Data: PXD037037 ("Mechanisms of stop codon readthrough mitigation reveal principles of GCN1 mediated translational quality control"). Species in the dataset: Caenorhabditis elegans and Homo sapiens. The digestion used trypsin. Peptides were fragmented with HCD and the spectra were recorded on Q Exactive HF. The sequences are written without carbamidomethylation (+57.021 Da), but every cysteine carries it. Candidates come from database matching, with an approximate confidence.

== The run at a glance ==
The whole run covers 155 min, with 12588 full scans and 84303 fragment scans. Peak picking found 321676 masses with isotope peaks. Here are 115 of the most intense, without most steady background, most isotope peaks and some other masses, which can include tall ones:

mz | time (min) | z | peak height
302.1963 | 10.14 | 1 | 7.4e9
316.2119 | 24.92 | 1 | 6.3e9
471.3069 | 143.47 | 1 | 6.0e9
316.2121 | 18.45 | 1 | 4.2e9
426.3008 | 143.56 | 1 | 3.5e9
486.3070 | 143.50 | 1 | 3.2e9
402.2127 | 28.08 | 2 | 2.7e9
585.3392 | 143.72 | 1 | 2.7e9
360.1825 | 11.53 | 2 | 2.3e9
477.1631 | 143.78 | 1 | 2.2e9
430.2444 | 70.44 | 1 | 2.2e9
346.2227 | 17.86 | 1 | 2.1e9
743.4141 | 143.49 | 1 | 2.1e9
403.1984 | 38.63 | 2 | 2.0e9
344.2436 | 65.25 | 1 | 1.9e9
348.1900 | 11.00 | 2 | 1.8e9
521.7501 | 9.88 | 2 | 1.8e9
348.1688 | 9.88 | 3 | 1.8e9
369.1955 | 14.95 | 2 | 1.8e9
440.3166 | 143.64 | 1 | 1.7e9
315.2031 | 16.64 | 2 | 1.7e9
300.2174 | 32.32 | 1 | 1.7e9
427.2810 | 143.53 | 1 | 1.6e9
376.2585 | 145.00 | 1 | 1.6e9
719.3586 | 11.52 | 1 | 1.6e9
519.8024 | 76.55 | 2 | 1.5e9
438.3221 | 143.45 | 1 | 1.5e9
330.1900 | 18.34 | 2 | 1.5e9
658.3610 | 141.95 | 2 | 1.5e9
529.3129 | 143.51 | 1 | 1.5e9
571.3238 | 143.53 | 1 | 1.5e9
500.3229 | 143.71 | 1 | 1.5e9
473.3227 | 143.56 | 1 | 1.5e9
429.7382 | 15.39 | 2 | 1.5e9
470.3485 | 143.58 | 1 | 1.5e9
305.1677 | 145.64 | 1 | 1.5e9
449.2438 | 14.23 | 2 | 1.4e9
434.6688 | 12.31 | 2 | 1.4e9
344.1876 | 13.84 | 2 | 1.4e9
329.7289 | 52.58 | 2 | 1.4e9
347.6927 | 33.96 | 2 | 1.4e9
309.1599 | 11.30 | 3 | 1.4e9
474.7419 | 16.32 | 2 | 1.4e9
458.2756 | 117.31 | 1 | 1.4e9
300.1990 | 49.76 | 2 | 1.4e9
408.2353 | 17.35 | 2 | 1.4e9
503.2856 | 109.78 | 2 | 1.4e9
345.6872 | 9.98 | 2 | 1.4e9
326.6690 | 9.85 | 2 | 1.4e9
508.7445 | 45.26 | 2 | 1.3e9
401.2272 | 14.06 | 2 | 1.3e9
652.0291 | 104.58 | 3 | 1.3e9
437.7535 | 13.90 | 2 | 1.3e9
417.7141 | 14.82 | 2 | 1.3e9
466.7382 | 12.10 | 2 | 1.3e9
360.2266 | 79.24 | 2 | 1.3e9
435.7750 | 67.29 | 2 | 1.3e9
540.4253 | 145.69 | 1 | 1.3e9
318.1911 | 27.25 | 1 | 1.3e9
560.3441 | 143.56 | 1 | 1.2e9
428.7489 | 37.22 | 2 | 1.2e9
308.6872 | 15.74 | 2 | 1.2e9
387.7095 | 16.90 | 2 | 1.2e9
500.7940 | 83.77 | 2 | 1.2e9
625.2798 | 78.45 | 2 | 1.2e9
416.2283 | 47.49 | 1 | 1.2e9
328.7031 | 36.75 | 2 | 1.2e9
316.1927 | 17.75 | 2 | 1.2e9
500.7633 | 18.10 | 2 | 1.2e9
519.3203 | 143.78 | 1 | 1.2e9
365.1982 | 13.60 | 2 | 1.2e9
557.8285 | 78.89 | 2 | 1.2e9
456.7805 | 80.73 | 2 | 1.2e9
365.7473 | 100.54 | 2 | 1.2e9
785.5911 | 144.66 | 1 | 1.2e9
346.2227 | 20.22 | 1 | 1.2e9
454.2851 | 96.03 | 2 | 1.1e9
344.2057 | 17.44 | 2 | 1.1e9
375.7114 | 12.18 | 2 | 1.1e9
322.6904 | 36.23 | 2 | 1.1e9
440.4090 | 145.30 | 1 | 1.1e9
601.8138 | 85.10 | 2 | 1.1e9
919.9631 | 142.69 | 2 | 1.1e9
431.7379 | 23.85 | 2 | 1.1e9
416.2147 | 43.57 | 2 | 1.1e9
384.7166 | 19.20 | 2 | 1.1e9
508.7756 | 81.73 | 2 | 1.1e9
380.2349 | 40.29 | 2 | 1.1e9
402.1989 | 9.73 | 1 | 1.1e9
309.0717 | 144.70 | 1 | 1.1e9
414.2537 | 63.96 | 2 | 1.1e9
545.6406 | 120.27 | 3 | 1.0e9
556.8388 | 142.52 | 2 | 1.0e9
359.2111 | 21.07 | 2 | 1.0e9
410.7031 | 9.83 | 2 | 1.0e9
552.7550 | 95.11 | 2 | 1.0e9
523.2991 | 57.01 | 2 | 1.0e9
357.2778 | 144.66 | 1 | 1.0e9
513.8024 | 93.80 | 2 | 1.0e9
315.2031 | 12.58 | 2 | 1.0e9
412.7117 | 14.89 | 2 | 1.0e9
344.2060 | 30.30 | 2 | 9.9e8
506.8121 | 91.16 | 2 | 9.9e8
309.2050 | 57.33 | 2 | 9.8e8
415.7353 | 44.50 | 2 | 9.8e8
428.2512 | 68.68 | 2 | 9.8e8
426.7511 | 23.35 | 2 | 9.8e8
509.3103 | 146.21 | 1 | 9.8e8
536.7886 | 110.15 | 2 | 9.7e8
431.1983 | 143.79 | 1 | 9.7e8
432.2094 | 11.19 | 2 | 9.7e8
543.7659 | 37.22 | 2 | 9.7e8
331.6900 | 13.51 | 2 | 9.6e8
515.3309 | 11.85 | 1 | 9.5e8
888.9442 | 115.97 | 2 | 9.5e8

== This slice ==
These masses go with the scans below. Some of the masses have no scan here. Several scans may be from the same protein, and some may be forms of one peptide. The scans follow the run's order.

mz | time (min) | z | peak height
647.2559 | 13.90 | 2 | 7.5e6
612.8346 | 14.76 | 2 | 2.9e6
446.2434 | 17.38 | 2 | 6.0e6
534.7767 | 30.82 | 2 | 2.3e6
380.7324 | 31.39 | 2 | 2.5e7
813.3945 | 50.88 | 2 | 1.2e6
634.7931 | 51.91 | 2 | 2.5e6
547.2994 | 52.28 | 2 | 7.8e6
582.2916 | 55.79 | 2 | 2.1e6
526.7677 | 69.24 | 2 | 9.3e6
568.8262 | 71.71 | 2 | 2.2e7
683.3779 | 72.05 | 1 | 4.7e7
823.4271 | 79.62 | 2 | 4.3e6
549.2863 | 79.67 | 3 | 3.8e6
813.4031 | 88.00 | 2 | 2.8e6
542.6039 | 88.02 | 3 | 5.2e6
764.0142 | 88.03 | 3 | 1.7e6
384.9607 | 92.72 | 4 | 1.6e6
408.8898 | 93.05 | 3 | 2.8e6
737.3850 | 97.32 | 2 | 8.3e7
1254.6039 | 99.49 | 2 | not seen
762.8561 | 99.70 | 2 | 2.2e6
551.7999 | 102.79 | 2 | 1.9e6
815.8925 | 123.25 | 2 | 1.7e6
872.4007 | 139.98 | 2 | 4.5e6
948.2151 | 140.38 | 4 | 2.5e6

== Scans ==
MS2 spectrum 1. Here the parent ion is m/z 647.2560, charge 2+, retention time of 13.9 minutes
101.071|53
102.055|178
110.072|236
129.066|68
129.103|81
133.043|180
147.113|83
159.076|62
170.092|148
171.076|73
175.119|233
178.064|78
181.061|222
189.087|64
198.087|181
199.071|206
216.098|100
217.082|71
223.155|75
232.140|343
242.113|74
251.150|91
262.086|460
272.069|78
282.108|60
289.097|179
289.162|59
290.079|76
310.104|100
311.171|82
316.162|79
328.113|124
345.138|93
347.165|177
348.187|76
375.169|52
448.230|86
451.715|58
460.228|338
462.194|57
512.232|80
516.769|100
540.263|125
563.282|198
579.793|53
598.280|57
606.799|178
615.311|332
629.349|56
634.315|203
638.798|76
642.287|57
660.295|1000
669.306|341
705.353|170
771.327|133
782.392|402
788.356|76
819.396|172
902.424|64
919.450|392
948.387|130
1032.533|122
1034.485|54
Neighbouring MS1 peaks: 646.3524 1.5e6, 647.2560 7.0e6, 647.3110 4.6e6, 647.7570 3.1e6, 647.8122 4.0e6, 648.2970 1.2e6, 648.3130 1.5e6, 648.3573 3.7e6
Candidates:
#1 ESECQPTDDGR | very strong, 99%
Annotated peaks:
| m/z | ion |
|---|---|
| 101.07 | immonium Q |
| 102.06 | a1 |
| 133.04 | immonium C(cam) |
| 175.12 | y1 |
| 189.09 | a2 |
| 199.07 | b2-H2O |
| 217.08 | b2 |
| 232.14 | y2 |
| 328.11 | b3-H2O |
| 347.17 | y3 |
| 462.19 | y4 |
| 642.29 | y6-H2O |
| 660.30 | y6 |
| 771.33 | y7-NH3 |
| 788.36 | y7 |
| 948.39 | y8 |

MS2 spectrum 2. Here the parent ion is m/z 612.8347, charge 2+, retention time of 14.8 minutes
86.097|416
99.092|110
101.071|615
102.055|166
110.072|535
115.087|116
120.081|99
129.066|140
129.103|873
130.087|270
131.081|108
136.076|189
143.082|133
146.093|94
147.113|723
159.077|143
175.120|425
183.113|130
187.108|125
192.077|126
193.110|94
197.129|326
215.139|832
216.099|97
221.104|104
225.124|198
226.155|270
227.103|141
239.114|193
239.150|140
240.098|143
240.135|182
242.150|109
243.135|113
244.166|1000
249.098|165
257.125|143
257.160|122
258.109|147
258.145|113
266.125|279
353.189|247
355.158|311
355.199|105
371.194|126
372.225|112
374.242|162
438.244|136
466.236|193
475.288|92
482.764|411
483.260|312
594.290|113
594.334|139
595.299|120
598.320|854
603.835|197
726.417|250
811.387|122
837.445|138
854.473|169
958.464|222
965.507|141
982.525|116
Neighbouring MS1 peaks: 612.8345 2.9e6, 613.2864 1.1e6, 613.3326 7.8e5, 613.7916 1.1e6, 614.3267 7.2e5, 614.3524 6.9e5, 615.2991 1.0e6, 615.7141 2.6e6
Candidates:
#1 EIQQKPEQPK | very strong, 99%
Annotated peaks:
| m/z | ion |
|---|---|
| 86.10 | immonium L/I |
| 101.07 | immonium Q |
| 102.06 | a1 |
| 129.10 | y1-H2O |
| 130.09 | y1-NH3 |
| 147.11 | y1 |
| 215.14 | a2 |
| 225.12 | b2-H2O |
| 226.16 | y2-H2O |
| 227.10 | PE internal |
| 240.10 | EQ-H2O internal |
| 242.15 | IQ internal |
| 243.14 | b2 |
| 244.17 | y2 |
| 257.13 | QQ internal |
| 257.16 | QK internal |
| 258.11 | EQ internal |
| 355.20 | y3-NH3 |
| 371.19 | b3 |
| 372.23 | y3 |
| 482.76 | y8-H2O++ |
| 483.26 | y4-H2O |
| 598.32 | y5 |
| 603.84 | parent-H2O++ |
| 726.42 | y6 |
| 837.45 | y7-NH3 |
| 854.47 | y7 |
| 965.51 | y8-NH3 |
| 982.53 | y8 |

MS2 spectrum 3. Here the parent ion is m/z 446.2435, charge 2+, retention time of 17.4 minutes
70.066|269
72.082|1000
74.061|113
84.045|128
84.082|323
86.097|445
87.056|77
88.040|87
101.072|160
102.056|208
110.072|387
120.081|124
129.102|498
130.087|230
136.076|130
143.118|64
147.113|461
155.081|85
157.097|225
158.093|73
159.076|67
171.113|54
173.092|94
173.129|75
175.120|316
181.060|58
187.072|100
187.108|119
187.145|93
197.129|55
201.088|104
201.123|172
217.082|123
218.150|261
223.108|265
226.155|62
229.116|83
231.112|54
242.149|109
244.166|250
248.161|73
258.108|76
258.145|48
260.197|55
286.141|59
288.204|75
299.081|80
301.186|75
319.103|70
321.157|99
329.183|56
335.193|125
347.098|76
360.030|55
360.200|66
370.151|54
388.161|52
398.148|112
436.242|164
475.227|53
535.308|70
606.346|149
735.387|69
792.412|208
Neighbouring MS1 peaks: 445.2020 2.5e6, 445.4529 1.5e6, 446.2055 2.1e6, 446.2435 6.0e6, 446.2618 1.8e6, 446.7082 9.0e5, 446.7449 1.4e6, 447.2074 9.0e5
Candidates:
#1 VGEAVTSTK | very strong, 99%
Annotated peaks:
| m/z | ion |
|---|---|
| 72.08 | immonium V |
| 74.06 | immonium T |
| 84.05 | immonium E-H2O |
| 84.08 | immonium K-NH3 |
| 102.06 | immonium E |
| 129.10 | a2 |
| 130.09 | y1-NH3 |
| 147.11 | y1 |
| 157.10 | b2 |
| 248.16 | y2 |
| 258.11 | GEA internal |
| 258.15 | a3 |
| 286.14 | b3 |
| 335.19 | y3 |
| 436.24 | y4 |
| 535.31 | y5 |
| 606.35 | y6 |
| 735.39 | y7 |
| 792.41 | y8 |

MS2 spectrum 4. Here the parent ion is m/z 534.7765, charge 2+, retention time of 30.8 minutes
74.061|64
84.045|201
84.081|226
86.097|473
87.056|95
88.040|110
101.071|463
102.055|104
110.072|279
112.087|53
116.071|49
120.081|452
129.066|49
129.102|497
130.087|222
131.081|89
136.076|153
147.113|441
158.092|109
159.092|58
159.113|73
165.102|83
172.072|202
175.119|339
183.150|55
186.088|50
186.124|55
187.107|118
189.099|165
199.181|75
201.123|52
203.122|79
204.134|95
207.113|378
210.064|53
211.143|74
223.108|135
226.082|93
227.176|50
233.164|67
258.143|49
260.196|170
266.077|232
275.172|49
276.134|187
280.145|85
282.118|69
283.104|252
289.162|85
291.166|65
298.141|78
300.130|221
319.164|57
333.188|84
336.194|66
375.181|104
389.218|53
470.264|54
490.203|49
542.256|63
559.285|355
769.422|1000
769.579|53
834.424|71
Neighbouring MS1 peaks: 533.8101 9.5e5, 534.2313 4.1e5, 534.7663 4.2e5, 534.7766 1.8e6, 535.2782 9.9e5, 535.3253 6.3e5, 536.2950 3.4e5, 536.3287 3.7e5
Candidates:
#1 NGQPLPEASR | strong, 95%
Annotated peaks:
| m/z | ion |
|---|---|
| 84.05 | immonium E-H2O |
| 86.10 | immonium L/I |
| 87.06 | a1 |
| 101.07 | immonium Q |
| 102.06 | immonium E |
| 112.09 | immonium R-NH3 |
| 158.09 | y1-NH3 |
| 172.07 | b2 |
| 175.12 | y1 |
| 280.15 | y5++ |
| 282.12 | b3-H2O |
| 283.10 | b3-NH3 |
| 298.14 | PEA internal |
| 300.13 | b3 |
| 333.19 | y3 |
| 542.26 | y5-NH3 |
| 559.29 | y5 |
| 769.42 | y7 |

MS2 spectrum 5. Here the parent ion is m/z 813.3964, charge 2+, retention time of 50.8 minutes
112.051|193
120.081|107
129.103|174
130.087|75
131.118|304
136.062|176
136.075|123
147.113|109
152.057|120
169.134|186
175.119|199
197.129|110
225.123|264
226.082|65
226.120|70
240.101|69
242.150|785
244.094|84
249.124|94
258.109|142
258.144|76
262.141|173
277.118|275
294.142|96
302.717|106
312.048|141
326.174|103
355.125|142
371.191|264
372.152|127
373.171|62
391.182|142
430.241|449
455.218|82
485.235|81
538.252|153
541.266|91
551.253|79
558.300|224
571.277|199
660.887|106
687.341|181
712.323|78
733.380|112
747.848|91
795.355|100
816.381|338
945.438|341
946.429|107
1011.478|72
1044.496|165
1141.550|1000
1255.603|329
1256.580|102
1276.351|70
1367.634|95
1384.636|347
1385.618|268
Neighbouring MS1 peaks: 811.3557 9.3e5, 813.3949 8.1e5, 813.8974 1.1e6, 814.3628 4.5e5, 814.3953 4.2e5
Candidates:
#1 IQENPVEEEQPTGR | very strong, 99%
Annotated peaks:
| m/z | ion |
|---|---|
| 169.13 | PV-CO internal |
| 175.12 | y1 |
| 197.13 | PV internal |
| 225.12 | b2-NH3 |
| 226.08 | EN-H2O internal |
| 226.12 | QP internal |
| 242.15 | b2 |
| 244.09 | EN internal |
| 258.11 | QE internal |
| 371.19 | b3 |
| 372.15 | QEN internal |
| 430.24 | y4 |
| 485.24 | b4 |
| 541.27 | y5-NH3 |
| 558.30 | y5 |
| 571.28 | y10++ |
| 687.34 | y6 |
| 747.85 | y13-H2O++ |
| 816.38 | y7 |
| 945.44 | y8 |
| 1044.50 | y9 |
| 1141.55 | y10 |
| 1255.60 | y11 |
| 1384.64 | y12 |

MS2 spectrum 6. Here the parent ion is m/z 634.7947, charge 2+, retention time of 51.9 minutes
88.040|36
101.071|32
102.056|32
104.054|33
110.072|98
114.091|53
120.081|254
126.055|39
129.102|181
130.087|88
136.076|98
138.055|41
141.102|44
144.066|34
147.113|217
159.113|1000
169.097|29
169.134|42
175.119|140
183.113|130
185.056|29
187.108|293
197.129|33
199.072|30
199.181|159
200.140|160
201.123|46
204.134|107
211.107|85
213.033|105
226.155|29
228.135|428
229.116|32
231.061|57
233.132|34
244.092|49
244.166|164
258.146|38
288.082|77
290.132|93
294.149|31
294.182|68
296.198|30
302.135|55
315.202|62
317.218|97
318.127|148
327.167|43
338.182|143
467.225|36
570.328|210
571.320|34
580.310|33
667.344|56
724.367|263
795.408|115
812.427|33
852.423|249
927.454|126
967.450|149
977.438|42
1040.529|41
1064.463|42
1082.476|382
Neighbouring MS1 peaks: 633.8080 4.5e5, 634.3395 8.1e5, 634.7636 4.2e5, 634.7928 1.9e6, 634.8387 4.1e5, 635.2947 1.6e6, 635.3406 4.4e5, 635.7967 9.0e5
Candidates:
#1 SVDDGAGSIEYR | very strong, 99%
Annotated peaks:
| m/z | ion |
|---|---|
| 88.04 | immonium D |
| 102.06 | immonium E |
| 136.08 | immonium Y |
| 159.11 | a2 |
| 169.10 | b2-H2O |
| 175.12 | y1 |
| 183.11 | SI-H2O internal |
| 187.11 | b2 |
| 201.12 | SI internal |
| 231.06 | DD internal |
| 244.09 | DGA internal |
| 258.15 | GSI internal |
| 288.08 | DDG internal |
| 302.14 | b3 |
| 338.18 | y2 |
| 467.23 | y3 |
| 580.31 | y4 |
| 667.34 | y5 |
| 724.37 | y6 |
| 795.41 | y7 |
| 852.42 | y8 |
| 967.45 | y9 |
| 1064.46 | y10-H2O |
| 1082.48 | y10 |

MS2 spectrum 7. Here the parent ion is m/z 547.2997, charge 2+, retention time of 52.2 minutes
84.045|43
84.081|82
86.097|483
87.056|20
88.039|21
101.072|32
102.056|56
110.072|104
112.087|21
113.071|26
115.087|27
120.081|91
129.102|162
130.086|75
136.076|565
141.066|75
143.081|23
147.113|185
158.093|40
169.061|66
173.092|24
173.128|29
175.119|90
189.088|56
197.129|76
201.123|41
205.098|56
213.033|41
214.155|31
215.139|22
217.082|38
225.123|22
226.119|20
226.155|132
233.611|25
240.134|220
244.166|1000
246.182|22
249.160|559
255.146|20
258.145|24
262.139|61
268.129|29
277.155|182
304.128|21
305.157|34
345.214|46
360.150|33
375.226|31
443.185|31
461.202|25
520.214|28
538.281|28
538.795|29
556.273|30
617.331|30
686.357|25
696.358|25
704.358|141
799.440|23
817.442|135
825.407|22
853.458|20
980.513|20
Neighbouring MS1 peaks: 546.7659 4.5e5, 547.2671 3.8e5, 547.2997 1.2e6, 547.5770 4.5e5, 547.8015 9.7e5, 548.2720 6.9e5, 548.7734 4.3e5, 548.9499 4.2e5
Candidates:
#1 LYISSNATPK | very strong, 99%
Annotated peaks:
| m/z | ion |
|---|---|
| 84.08 | immonium K-NH3 |
| 86.10 | immonium L/I |
| 87.06 | immonium N |
| 129.10 | y1-H2O |
| 130.09 | y1-NH3 |
| 136.08 | immonium Y |
| 147.11 | y1 |
| 173.09 | AT internal |
| 173.13 | IS-CO internal |
| 201.12 | IS internal |
| 226.16 | y2-H2O |
| 244.17 | y2 |
| 249.16 | a2 |
| 277.16 | b2 |
| 345.21 | y3 |
| 360.15 | SSNA internal |
| 617.33 | y6 |
| 704.36 | y7 |
| 817.44 | y8 |
| 980.51 | y9 |

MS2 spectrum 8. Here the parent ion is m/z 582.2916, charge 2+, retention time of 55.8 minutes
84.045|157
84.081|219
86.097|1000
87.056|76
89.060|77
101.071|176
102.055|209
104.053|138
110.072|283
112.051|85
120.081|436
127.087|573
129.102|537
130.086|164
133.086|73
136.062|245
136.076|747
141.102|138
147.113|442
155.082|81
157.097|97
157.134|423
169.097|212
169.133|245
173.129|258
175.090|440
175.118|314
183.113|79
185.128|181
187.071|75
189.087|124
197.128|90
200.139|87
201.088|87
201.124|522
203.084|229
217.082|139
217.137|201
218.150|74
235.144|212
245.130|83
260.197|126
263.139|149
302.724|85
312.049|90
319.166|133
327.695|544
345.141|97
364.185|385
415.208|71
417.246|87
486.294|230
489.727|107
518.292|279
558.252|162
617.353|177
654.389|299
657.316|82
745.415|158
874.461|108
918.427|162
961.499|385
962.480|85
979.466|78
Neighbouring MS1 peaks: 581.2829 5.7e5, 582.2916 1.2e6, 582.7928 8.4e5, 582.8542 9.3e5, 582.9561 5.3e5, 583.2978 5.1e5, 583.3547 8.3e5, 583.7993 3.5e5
Candidates:
#1 AMSEQVTLER | very strong, 99%
Annotated peaks:
| m/z | ion |
|---|---|
| 84.05 | immonium E-H2O |
| 86.10 | immonium L/I |
| 101.07 | immonium Q |
| 102.06 | immonium E |
| 104.05 | immonium M |
| 175.09 | a2 |
| 175.12 | y1 |
| 203.08 | b2 |
| 345.14 | SEQ internal |
| 417.25 | y3 |
| 518.29 | y4 |
| 745.42 | y6 |
| 874.46 | y7 |
| 961.50 | y8 |

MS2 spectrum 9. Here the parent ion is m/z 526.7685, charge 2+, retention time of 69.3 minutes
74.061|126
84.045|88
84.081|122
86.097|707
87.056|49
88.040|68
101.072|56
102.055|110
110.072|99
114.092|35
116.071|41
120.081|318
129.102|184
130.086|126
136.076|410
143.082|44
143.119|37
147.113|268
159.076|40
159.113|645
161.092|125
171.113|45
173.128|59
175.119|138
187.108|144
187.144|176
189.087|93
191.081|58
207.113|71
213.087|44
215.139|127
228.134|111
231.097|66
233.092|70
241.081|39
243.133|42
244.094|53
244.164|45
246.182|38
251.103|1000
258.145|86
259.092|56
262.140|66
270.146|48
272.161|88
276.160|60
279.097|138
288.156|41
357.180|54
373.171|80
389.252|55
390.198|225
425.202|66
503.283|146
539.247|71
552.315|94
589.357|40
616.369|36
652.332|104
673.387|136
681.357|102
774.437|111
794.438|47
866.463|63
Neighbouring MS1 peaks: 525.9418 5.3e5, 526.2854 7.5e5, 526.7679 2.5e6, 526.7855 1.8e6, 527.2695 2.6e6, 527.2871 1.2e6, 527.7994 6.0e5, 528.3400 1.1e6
Candidates:
#1 DYTGIINEK | very strong, 99%
Annotated peaks:
| m/z | ion |
|---|---|
| 74.06 | immonium T |
| 84.05 | immonium E-H2O |
| 84.08 | immonium K-NH3 |
| 86.10 | immonium L/I |
| 87.06 | immonium N |
| 88.04 | a1 |
| 102.06 | immonium E |
| 129.10 | y1-H2O |
| 130.09 | y1-NH3 |
| 136.08 | immonium Y |
| 143.12 | GI-CO internal |
| 147.11 | y1 |
| 159.08 | TG internal |
| 171.11 | GI internal |
| 228.13 | IN internal |
| 244.09 | NE internal |
| 251.10 | a2 |
| 258.15 | y2-H2O |
| 272.16 | TGI internal |
| 276.16 | y2 |
| 279.10 | b2 |
| 357.18 | INE internal |
| 373.17 | y3-NH3 |
| 390.20 | y3 |
| 503.28 | y4 |
| 616.37 | y5 |
| 673.39 | y6 |
| 774.44 | y7 |

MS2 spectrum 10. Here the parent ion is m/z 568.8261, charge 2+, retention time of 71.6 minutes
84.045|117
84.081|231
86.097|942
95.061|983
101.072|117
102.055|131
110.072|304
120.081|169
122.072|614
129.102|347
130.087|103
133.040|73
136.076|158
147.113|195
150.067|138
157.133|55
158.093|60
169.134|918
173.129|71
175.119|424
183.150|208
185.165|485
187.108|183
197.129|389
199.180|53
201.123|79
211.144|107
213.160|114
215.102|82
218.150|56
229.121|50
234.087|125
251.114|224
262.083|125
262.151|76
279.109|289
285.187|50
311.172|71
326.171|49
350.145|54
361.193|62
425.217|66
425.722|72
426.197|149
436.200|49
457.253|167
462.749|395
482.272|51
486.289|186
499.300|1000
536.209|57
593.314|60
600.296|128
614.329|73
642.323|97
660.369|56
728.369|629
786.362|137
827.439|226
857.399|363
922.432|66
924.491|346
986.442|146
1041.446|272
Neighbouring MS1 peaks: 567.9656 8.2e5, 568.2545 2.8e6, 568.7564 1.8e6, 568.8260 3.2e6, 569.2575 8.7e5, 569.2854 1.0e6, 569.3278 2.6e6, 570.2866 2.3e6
Candidates:
#1 LVPVNDPNLR | very strong, 99%
Annotated peaks:
| m/z | ion |
|---|---|
| 86.10 | immonium L/I |
| 158.09 | y1-NH3 |
| 175.12 | y1 |
| 185.17 | a2 |
| 213.16 | b2 |
| 311.17 | PVN internal |
| 426.20 | PVND internal |
| 462.75 | y8++ |
| 482.27 | y4-NH3 |
| 499.30 | y4 |
| 614.33 | y5 |
| 728.37 | y6 |
| 827.44 | y7 |
| 924.49 | y8 |

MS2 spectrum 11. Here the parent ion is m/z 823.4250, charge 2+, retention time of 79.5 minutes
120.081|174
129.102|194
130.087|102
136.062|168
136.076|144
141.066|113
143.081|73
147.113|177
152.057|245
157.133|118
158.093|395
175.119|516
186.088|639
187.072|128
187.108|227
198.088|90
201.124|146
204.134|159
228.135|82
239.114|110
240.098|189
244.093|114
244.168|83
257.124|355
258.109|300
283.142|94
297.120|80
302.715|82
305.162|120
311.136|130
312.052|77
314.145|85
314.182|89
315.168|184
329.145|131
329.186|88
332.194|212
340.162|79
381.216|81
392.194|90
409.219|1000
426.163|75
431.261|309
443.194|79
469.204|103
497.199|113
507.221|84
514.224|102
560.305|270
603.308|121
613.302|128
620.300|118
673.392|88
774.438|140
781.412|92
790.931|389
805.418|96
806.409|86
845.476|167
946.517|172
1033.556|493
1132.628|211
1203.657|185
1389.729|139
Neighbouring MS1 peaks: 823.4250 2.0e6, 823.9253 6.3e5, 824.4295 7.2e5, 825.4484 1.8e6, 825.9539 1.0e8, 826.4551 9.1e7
Candidates:
#1 NAAGEAVSTATIEVQGK | very strong, 99%
Annotated peaks:
| m/z | ion |
|---|---|
| 129.10 | y1-H2O |
| 130.09 | y1-NH3 |
| 143.08 | AA internal |
| 147.11 | y1 |
| 158.09 | a2 |
| 186.09 | b2 |
| 187.07 | GE internal |
| 187.11 | y2-NH3 |
| 204.13 | y2 |
| 228.14 | VQ internal |
| 239.11 | b3-H2O |
| 240.10 | b3-NH3 |
| 257.12 | b3 |
| 258.11 | AGE internal |
| 297.12 | b4-NH3 |
| 314.15 | b4 |
| 314.18 | y3-H2O |
| 315.17 | y3-NH3 |
| 329.15 | AAGE internal |
| 332.19 | y3 |
| 426.16 | b5-NH3 |
| 431.26 | y4 |
| 443.19 | b5 |
| 497.20 | b6-NH3 |
| 514.22 | b6 |
| 560.31 | y5 |
| 613.30 | b7 |
| 673.39 | y6 |
| 774.44 | y7 |
| 845.48 | y8 |
| 946.52 | y9 |
| 1033.56 | y10 |
| 1132.63 | y11 |
| 1203.66 | y12 |
| 1389.73 | y14 |

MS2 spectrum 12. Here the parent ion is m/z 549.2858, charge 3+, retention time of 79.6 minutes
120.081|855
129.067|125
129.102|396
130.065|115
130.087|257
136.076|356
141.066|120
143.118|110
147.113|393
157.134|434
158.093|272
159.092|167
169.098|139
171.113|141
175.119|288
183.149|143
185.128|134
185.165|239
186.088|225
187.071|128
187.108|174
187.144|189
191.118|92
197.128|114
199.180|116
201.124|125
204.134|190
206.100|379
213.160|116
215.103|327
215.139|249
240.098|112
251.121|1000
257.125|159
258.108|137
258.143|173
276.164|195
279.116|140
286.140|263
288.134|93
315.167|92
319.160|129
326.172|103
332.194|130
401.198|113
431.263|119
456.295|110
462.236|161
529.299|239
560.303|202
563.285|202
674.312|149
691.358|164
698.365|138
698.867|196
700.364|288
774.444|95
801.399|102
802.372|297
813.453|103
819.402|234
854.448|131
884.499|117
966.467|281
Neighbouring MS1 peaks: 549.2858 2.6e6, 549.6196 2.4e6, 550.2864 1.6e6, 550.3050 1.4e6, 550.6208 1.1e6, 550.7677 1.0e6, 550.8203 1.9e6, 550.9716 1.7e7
The same neutral mass as scan 11, in a different charge state and at about the same time. The peaks in common include that scan's b2, b3, y1, y2, y3, y4, y5 and y7.
Candidates:
#1 NAAGEAVSTATIEVQGK | very strong, 99%
Annotated peaks:
| m/z | ion |
|---|---|
| 129.10 | y1-H2O |
| 130.09 | y1-NH3 |
| 147.11 | y1 |
| 158.09 | a2 |
| 186.09 | b2 |
| 187.11 | y2-NH3 |
| 204.13 | y2 |
| 240.10 | b3-NH3 |
| 257.13 | b3 |
| 315.17 | y3-NH3 |
| 332.19 | y3 |
| 431.26 | y4 |
| 560.30 | y5 |
| 774.44 | y7 |

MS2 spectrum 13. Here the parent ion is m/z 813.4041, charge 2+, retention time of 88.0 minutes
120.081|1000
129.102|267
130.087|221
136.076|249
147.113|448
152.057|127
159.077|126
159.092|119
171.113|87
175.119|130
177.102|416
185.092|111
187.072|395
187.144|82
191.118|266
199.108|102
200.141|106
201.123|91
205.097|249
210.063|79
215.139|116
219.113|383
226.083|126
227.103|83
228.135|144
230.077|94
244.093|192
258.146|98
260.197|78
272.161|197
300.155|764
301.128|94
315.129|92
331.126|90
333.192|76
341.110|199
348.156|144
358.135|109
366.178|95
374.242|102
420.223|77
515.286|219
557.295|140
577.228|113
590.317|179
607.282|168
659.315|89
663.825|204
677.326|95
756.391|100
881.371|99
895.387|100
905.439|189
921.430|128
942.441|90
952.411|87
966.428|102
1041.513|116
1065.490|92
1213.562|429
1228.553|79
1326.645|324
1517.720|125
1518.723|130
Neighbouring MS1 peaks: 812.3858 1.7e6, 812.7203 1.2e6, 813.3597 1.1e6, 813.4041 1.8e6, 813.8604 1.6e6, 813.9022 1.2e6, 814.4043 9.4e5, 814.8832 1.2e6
Candidates:
#1 DAILGDVQHQESWK | very strong, 99%
Annotated peaks:
| m/z | ion |
|---|---|
| 129.10 | y1-H2O |
| 130.09 | y1-NH3 |
| 147.11 | y1 |
| 159.08 | a2 |
| 159.09 | immonium W |
| 187.07 | b2 |
| 272.16 | a3 |
| 300.16 | b3 |
| 333.19 | y2 |
| 420.22 | y3 |
| 607.28 | y10++ |
| 659.32 | y5-H2O |
| 663.83 | y11++ |
| 677.33 | y5 |
| 942.44 | y7 |
| 1041.51 | y8 |
| 1213.56 | y10 |
| 1326.65 | y11 |
Probable co-eluting peptide: ITPSYVAFSGDQGER (2+, m/z 813.89): y1 175.12, b2 215.14, y8 895.39, y9 966.43, y10 1065.49, y11 1228.55

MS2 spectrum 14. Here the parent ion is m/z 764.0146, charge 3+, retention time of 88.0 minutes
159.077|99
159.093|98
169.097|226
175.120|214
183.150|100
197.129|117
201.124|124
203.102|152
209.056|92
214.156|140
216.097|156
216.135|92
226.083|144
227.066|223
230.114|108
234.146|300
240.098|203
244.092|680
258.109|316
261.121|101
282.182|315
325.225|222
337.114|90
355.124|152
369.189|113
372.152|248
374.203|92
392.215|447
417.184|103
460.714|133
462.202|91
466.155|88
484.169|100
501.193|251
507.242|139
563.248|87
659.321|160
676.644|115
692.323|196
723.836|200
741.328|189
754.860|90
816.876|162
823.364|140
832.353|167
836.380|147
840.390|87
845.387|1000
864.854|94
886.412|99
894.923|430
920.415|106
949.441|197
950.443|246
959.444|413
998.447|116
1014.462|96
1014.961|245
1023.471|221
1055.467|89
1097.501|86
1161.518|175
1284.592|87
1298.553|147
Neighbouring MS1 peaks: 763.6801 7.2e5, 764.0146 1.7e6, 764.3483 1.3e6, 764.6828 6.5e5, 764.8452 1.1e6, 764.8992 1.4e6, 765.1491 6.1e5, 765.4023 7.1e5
Candidates:
#1 DQQEVGWERPDWAGQDGTSK isolated at M+1 | very strong, 99%
Annotated peaks:
| m/z | ion |
|---|---|
| 159.08 | GT internal |
| 159.09 | y3-H2O++ |
| 216.10 | a2 |
| 216.14 | y2-H2O |
| 226.08 | b2-H2O |
| 227.07 | b2-NH3 |
| 230.11 | QE-CO internal |
| 234.15 | y2 |
| 240.10 | QE-H2O internal |
| 244.09 | b2 |
| 258.11 | QE internal |
| 355.12 | b3-NH3 |
| 369.19 | RPD internal |
| 372.15 | b3 |
| 374.20 | y4-H2O |
| 392.22 | y4 |
| 484.17 | b4-NH3 |
| 501.19 | b4 |
| 507.24 | y5 |
| 692.32 | y7 |
| 723.84 | y13++ |
| 816.88 | y14++ |
| 836.38 | y15-H2O++ |
| 845.39 | y15++ |
| 886.41 | y16-NH3++ |
| 894.92 | y16++ |
| 949.44 | y9 |
| 950.44 | y17-H2O++ |
| 959.44 | y17++ |
| 1014.46 | y18-H2O++ |
| 1014.96 | y18-NH3++ |
| 1023.47 | y18++ |
| 1161.52 | y11 |

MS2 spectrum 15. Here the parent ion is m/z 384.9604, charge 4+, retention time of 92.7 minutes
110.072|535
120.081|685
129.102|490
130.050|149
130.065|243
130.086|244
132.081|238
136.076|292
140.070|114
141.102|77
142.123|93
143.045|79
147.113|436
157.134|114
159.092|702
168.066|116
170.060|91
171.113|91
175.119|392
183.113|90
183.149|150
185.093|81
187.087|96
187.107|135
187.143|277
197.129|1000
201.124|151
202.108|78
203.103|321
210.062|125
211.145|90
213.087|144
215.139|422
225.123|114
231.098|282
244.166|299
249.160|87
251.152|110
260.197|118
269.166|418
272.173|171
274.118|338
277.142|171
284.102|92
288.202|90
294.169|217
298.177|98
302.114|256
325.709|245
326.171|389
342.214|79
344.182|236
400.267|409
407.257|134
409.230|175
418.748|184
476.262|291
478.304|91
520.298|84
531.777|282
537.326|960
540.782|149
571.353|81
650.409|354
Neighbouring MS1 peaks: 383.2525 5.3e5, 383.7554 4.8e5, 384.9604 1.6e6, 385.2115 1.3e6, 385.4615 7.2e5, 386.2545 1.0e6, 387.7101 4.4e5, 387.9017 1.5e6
Candidates:
#1 ITELEDWIHRPK | very strong, 99%
Annotated peaks:
| m/z | ion |
|---|---|
| 110.07 | immonium H |
| 129.10 | y1-H2O |
| 130.09 | y1-NH3 |
| 147.11 | y1 |
| 159.09 | immonium W |
| 187.14 | a2 |
| 197.13 | b2-H2O |
| 203.10 | TE-CO internal |
| 213.09 | TE-H2O internal |
| 215.14 | b2 |
| 231.10 | TE internal |
| 244.17 | y2 |
| 251.15 | IH internal |
| 269.17 | y4++ |
| 274.12 | DW-CO internal |
| 294.17 | HR internal |
| 302.11 | DW internal |
| 325.71 | y5++ |
| 326.17 | b3-H2O |
| 344.18 | b3 |
| 400.27 | y3 |
| 418.75 | y6++ |
| 476.26 | y7++ |
| 520.30 | y4-NH3 |
| 531.78 | y8-H2O++ |
| 537.33 | y4 |
| 540.78 | y8++ |
| 650.41 | y5 |

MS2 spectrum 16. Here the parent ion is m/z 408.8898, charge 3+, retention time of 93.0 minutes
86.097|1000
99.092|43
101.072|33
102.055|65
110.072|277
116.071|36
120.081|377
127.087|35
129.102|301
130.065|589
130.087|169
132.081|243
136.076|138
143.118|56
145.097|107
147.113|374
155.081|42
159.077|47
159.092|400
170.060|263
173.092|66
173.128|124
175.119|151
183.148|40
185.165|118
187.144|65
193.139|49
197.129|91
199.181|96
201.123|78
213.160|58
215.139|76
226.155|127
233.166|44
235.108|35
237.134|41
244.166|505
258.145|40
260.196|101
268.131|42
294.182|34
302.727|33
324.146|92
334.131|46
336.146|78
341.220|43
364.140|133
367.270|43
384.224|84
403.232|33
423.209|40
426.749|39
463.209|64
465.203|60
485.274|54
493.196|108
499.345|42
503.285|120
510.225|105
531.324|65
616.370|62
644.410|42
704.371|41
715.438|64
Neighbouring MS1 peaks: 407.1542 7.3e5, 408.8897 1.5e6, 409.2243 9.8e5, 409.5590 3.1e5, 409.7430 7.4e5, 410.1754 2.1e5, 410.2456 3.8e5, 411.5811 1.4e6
Candidates:
#1 WWHVLTGTPK | very strong, 99%
Annotated peaks:
| m/z | ion |
|---|---|
| 86.10 | immonium L/I |
| 110.07 | immonium H |
| 129.10 | y1-H2O |
| 130.09 | y1-NH3 |
| 147.11 | y1 |
| 159.08 | TG internal |
| 159.09 | immonium W |
| 185.17 | VL-CO internal |
| 187.14 | LT-CO internal |
| 197.13 | LT-H2O internal |
| 213.16 | VL internal |
| 215.14 | LT internal |
| 226.16 | y2-H2O |
| 237.13 | HV internal |
| 244.17 | y2 |
| 324.15 | WH internal |
| 384.22 | y4-H2O |
| 426.75 | y8++ |
| 485.27 | y5-H2O |
| 503.29 | y5 |
| 510.23 | b3 |
| 616.37 | y6 |
| 704.37 | b5-H2O |
| 715.44 | y7 |

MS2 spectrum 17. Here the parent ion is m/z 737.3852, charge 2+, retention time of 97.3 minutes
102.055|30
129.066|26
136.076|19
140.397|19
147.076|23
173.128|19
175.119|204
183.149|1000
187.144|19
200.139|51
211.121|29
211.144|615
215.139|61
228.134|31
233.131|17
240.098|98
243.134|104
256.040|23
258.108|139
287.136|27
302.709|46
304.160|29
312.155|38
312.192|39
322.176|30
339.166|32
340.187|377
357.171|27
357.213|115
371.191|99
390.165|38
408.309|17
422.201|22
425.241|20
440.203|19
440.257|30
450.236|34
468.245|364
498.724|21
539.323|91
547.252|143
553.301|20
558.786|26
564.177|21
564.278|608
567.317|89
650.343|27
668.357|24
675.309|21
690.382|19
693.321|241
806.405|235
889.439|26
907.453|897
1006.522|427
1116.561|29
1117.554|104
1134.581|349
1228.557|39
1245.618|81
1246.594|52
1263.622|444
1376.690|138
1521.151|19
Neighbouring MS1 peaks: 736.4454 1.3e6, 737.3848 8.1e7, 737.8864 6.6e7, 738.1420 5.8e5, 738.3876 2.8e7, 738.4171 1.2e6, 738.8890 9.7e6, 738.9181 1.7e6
Candidates:
#1 PLEQVTLEPYER | very strong, 99%
Annotated peaks:
| m/z | ion |
|---|---|
| 102.06 | immonium E |
| 136.08 | immonium Y |
| 175.12 | y1 |
| 183.15 | a2 |
| 187.14 | TL-CO internal |
| 200.14 | QV-CO internal |
| 211.14 | b2 |
| 215.14 | TL internal |
| 228.13 | QV internal |
| 240.10 | EQ-H2O internal |
| 243.13 | LE internal |
| 258.11 | EQ internal |
| 287.14 | y2-NH3 |
| 304.16 | y2 |
| 312.19 | a3 |
| 322.18 | b3-H2O |
| 340.19 | b3 |
| 371.19 | LEQ internal |
| 390.17 | EPY internal |
| 450.24 | b4-H2O |
| 468.25 | b4 |
| 539.32 | a5 |
| 547.25 | y4-NH3 |
| 558.79 | y9-H2O++ |
| 564.28 | y4 |
| 567.32 | b5 |
| 668.36 | b6 |
| 675.31 | y5-H2O |
| 693.32 | y5 |
| 806.41 | y6 |
| 889.44 | y7-H2O |
| 907.45 | y7 |
| 1006.52 | y8 |
| 1116.56 | y9-H2O |
| 1117.55 | y9-NH3 |
| 1134.58 | y9 |
| 1245.62 | y10-H2O |
| 1246.59 | y10-NH3 |
| 1263.62 | y10 |

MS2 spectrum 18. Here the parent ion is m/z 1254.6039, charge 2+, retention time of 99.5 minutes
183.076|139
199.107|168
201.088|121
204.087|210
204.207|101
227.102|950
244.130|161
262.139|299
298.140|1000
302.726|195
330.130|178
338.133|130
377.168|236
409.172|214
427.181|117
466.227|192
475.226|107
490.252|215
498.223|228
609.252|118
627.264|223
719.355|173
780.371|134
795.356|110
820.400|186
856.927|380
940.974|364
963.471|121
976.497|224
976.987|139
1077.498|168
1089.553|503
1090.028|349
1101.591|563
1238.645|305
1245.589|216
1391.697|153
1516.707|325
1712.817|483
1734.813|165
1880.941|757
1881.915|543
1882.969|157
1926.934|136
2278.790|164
Candidates:
#1 EAEPEAPAPVYDHPAITTQIDDK isolated at M+1 | very strong, 99%
Annotated peaks:
| m/z | ion |
|---|---|
| 183.08 | b2-H2O |
| 199.11 | EP-CO internal |
| 201.09 | b2 |
| 227.10 | EP internal |
| 244.13 | y2-H2O |
| 262.14 | y2 |
| 298.14 | AEP internal |
| 330.13 | b3 |
| 377.17 | y3 |
| 409.17 | b4-H2O |
| 427.18 | b4 |
| 466.23 | PEAPA internal |
| 490.25 | y4 |
| 609.25 | b6-H2O |
| 627.26 | b6 |
| 719.36 | y6 |
| 795.36 | b8 |
| 820.40 | y7 |
| 856.93 | y15++ |
| 940.97 | y17++ |
| 976.50 | y18++ |
| 1089.55 | y20++ |
| 1101.59 | y10 |
| 1238.65 | y11 |
| 1245.59 | parent-NH3++ |
| 1516.71 | y13 |
| 1712.82 | y15 |
| 1880.94 | y17 |

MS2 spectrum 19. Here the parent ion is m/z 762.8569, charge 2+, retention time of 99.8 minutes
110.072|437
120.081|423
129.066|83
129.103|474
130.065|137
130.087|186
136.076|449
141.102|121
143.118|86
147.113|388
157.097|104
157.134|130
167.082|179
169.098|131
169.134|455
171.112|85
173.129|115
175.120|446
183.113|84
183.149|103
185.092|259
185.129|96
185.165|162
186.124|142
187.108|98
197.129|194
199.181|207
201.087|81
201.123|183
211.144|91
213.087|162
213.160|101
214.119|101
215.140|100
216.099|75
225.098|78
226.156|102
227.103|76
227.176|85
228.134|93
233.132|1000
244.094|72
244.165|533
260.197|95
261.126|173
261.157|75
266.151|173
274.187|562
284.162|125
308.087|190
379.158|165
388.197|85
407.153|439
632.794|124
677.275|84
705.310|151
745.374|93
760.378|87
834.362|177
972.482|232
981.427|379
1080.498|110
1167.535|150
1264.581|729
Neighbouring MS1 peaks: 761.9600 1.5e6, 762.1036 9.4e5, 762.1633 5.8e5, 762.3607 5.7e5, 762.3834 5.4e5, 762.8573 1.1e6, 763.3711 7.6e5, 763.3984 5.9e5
Candidates:
#1 M(+15.99)LPSVFENSDDVR | very strong, 99%
Annotated peaks:
| m/z | ion |
|---|---|
| 120.08 | immonium F |
| 175.12 | y1 |
| 197.13 | b2-CH4SO |
| 233.13 | a2 |
| 261.13 | b2 |
| 266.15 | PSV-H2O internal |
| 274.19 | y2 |
| 284.16 | PSV internal |
| 632.79 | y11++ |
| 705.31 | y6 |
| 834.36 | y7 |
| 981.43 | y8 |
| 1080.50 | y9 |
| 1167.54 | y10 |
| 1264.58 | y11 |

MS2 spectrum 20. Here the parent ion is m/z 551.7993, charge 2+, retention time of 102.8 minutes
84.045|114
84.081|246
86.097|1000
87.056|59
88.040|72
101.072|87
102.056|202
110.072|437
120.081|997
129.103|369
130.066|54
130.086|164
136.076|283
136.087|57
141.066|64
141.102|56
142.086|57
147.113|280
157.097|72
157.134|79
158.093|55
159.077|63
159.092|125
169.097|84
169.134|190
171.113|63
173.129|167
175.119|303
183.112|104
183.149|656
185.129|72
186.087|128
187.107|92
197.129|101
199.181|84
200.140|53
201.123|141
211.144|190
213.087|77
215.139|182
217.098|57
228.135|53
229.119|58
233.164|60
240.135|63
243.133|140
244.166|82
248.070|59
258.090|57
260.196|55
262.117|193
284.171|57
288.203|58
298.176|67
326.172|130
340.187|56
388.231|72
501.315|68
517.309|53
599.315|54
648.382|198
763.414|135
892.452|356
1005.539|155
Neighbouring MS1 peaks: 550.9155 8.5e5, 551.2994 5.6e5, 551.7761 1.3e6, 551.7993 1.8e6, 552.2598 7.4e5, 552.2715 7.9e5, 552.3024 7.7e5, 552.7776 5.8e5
Candidates:
#1 PLEDFIVNR | very strong, 99%
Annotated peaks:
| m/z | ion |
|---|---|
| 84.05 | immonium E-H2O |
| 86.10 | immonium L/I |
| 87.06 | immonium N |
| 88.04 | immonium D |
| 102.06 | immonium E |
| 120.08 | immonium F |
| 158.09 | y1-NH3 |
| 175.12 | y1 |
| 183.15 | a2 |
| 211.14 | b2 |
| 215.14 | LE-CO internal |
| 243.13 | LE internal |
| 340.19 | b3 |
| 388.23 | y3 |
| 501.32 | y4 |
| 648.38 | y5 |
| 763.41 | y6 |
| 892.45 | y7 |
| 1005.54 | y8 |

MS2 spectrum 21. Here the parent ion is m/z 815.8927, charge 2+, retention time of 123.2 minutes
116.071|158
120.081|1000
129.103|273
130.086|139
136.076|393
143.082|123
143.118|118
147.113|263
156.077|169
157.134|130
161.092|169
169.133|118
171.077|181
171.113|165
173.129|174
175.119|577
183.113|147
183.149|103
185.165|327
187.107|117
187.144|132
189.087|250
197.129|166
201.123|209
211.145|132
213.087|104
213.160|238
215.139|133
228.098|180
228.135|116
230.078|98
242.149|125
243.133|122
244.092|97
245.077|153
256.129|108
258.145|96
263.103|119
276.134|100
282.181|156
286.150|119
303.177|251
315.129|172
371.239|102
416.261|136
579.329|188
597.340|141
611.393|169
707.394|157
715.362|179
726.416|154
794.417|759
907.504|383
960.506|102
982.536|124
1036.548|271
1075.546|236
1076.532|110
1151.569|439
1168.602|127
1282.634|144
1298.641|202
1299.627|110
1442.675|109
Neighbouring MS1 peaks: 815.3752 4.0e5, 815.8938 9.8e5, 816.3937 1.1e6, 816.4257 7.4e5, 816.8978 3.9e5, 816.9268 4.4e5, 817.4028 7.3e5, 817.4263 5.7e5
Candidates:
#1 STGSFDEISQYIQR | very strong, 99%
Annotated peaks:
| m/z | ion |
|---|---|
| 120.08 | immonium F |
| 136.08 | immonium Y |
| 161.09 | a2 |
| 171.08 | b2-H2O |
| 173.13 | IS-CO internal |
| 175.12 | y1 |
| 183.11 | IS-H2O internal |
| 189.09 | b2 |
| 201.12 | IS internal |
| 215.14 | EI-CO internal |
| 228.10 | b3-H2O |
| 242.15 | IQ internal |
| 243.13 | EI internal |
| 245.08 | DE internal |
| 263.10 | FD internal |
| 286.15 | y2-NH3 |
| 303.18 | y2 |
| 315.13 | b4-H2O |
| 416.26 | y3 |
| 579.33 | y4 |
| 707.39 | y5 |
| 794.42 | y6 |
| 907.50 | y7 |
| 1036.55 | y8 |
| 1151.57 | y9 |
| 1298.64 | y10 |
| 1442.68 | y12 |

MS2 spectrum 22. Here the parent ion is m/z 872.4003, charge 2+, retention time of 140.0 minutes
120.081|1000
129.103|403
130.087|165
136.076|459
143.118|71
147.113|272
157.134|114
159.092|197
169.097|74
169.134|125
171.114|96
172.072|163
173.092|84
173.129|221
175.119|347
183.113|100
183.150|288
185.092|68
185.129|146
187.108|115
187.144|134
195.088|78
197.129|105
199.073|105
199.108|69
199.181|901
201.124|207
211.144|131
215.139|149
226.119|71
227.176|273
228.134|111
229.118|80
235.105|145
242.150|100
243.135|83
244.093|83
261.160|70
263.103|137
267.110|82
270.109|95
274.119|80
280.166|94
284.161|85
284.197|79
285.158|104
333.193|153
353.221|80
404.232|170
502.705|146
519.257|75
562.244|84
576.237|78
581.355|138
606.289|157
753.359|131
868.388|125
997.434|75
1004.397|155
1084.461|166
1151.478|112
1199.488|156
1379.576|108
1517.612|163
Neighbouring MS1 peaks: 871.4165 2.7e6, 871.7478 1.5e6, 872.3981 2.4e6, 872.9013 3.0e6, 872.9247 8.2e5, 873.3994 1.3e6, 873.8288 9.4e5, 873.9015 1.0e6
Candidates:
#1 LIGNFDSEDFSDAWK | very strong, 99%
Annotated peaks:
| m/z | ion |
|---|---|
| 120.08 | immonium F |
| 129.10 | y1-H2O |
| 130.09 | y1-NH3 |
| 143.12 | IG-CO internal |
| 147.11 | y1 |
| 159.09 | immonium W |
| 171.11 | IG internal |
| 172.07 | GN internal |
| 199.18 | a2 |
| 227.18 | b2 |
| 263.10 | FD internal |
| 284.20 | b3 |
| 285.16 | IGN internal |
| 333.19 | y2 |
| 404.23 | y3 |
| 519.26 | y4 |
| 606.29 | y5 |
| 753.36 | y6 |
| 868.39 | y7 |
| 997.43 | y8 |
| 1084.46 | y9 |
| 1199.49 | y10 |
| 1517.61 | y13 |

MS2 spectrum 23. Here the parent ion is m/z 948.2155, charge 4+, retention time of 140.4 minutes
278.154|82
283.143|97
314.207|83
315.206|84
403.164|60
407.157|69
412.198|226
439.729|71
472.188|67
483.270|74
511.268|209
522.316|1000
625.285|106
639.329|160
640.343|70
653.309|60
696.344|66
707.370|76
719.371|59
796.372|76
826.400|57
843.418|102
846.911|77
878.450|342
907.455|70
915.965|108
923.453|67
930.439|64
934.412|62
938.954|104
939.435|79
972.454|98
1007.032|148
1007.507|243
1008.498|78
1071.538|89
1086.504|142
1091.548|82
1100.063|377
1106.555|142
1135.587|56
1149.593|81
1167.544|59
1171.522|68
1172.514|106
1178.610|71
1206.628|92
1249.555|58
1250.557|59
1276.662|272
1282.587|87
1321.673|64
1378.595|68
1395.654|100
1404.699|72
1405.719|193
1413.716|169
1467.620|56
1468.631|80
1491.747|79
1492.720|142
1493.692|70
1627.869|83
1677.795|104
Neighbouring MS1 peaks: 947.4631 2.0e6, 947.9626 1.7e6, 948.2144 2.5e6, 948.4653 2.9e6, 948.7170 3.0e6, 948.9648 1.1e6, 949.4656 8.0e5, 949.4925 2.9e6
Candidates:
#1 PQWVQGFENYENVGEGQTVTLHGLVEPSGDPHLR | very strong, 99%
Annotated peaks:
| m/z | ion |
|---|---|
| 314.21 | VTL internal |
| 407.16 | ENY internal |
| 412.20 | b3 |
| 439.73 | y8++ |
| 483.27 | a4 |
| 511.27 | b4 |
| 522.32 | y4 |
| 639.33 | b5 |
| 696.34 | b6 |
| 707.37 | y13++ |
| 826.40 | b7-NH3 |
| 843.42 | b7 |
| 878.45 | y8 |
| 972.45 | b8 |
| 1007.03 | y19++ |
| 1007.51 | y9 |
| 1071.54 | y20++ |
| 1086.50 | b9 |
| 1091.55 | y21-NH3++ |
| 1100.06 | y21++ |
| 1106.56 | y10 |
| 1149.59 | y22++ |
| 1206.63 | y23++ |
| 1249.56 | b10 |
| 1250.56 | b10 isotope |
| 1276.66 | y12 |
| 1378.60 | b11 |
| 1413.72 | y13 |
| 1627.87 | y15 |

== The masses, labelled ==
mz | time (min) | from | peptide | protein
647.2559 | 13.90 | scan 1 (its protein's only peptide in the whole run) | ESECQPTDDGR | Secreted protein (Q9U382) (rests on one peptide)
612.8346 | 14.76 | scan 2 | EIQQKPEQPK | ketn-1
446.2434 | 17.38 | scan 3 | VGEAVTSTK | ketn-1
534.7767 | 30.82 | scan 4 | NGQPLPEASR | ketn-1
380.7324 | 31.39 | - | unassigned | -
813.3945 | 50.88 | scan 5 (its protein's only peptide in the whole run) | IQENPVEEEQPTGR | non-specific serine/threonine protein kinase (Q9UA62) (rests on one peptide)
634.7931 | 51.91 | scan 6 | SVDDGAGSIEYR | fib-1
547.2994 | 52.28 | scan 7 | LYISSNATPK | F52C9.3
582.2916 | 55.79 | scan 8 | AMSEQVTLER | ptc-3
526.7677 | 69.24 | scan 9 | DYTGIINEK | F52C9.3
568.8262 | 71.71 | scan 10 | LVPVNDPNLR | ketn-1
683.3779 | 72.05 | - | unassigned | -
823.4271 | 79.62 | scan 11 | NAAGEAVSTATIEVQGK | ketn-1
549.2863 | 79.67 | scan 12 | NAAGEAVSTATIEVQGK | ketn-1
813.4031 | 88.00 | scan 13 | DAILGDVQHQESWK | ketn-1
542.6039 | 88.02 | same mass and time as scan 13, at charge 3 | DAILGDVQHQESWK | ketn-1
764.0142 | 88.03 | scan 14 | DQQEVGWERPDWAGQDGTSK isolated at M+1 | ketn-1
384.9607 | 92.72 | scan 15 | ITELEDWIHRPK | ketn-1
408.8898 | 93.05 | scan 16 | WWHVLTGTPK | F52C9.3
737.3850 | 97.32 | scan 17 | PLEQVTLEPYER | fib-1
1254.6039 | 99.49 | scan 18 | EAEPEAPAPVYDHPAITTQIDDK isolated at M+1 | ketn-1
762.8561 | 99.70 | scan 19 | M(+15.99)LPSVFENSDDVR | F52C9.3
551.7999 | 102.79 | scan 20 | PLEDFIVNR | Major facilitator superfamily (MFS) profile domain-containing protein (G5EC34)
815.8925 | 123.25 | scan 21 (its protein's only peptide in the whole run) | STGSFDEISQYIQR | ssna-1 (rests on one peptide)
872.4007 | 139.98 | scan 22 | LIGNFDSEDFSDAWK | ptc-3
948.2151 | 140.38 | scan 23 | PQWVQGFENYENVGEGQTVTLHGLVEPSGDPHLR | ketn-1

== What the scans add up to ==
- Scans 2, 3, 4, 10, 11, 12, 13, 14, 15, 18 and 23: 10 peptides of Kettin homolog (ketn-1, V6CLP5). These scans cover residues 2165-2174, 2678-2687, 2787-2820, 3038-3060, 3146-3159, 3261-3277, 3529-3537, 3696-3707, 4319-4338 and 4395-4404 of its 4963 residues.
- Scans 6 and 17: 2 peptides of rRNA 2'-O-methyltransferase fibrillarin (fib-1, Q22053). These scans cover residues 155-166 and 324-335 of its 352 residues.
- Scans 7, 9, 16 and 19: 4 peptides of Uncharacterized protein F52C9.3 (F52C9.3, Q10123). These scans cover residues 170-182, 288-297, 306-314 and 400-409 of its 439 residues.
- Scans 8 and 22: 2 peptides of Protein patched homolog 3 (ptc-3, H2L0G5). These scans cover residues 34-48 and 385-394 of its 1367 residues.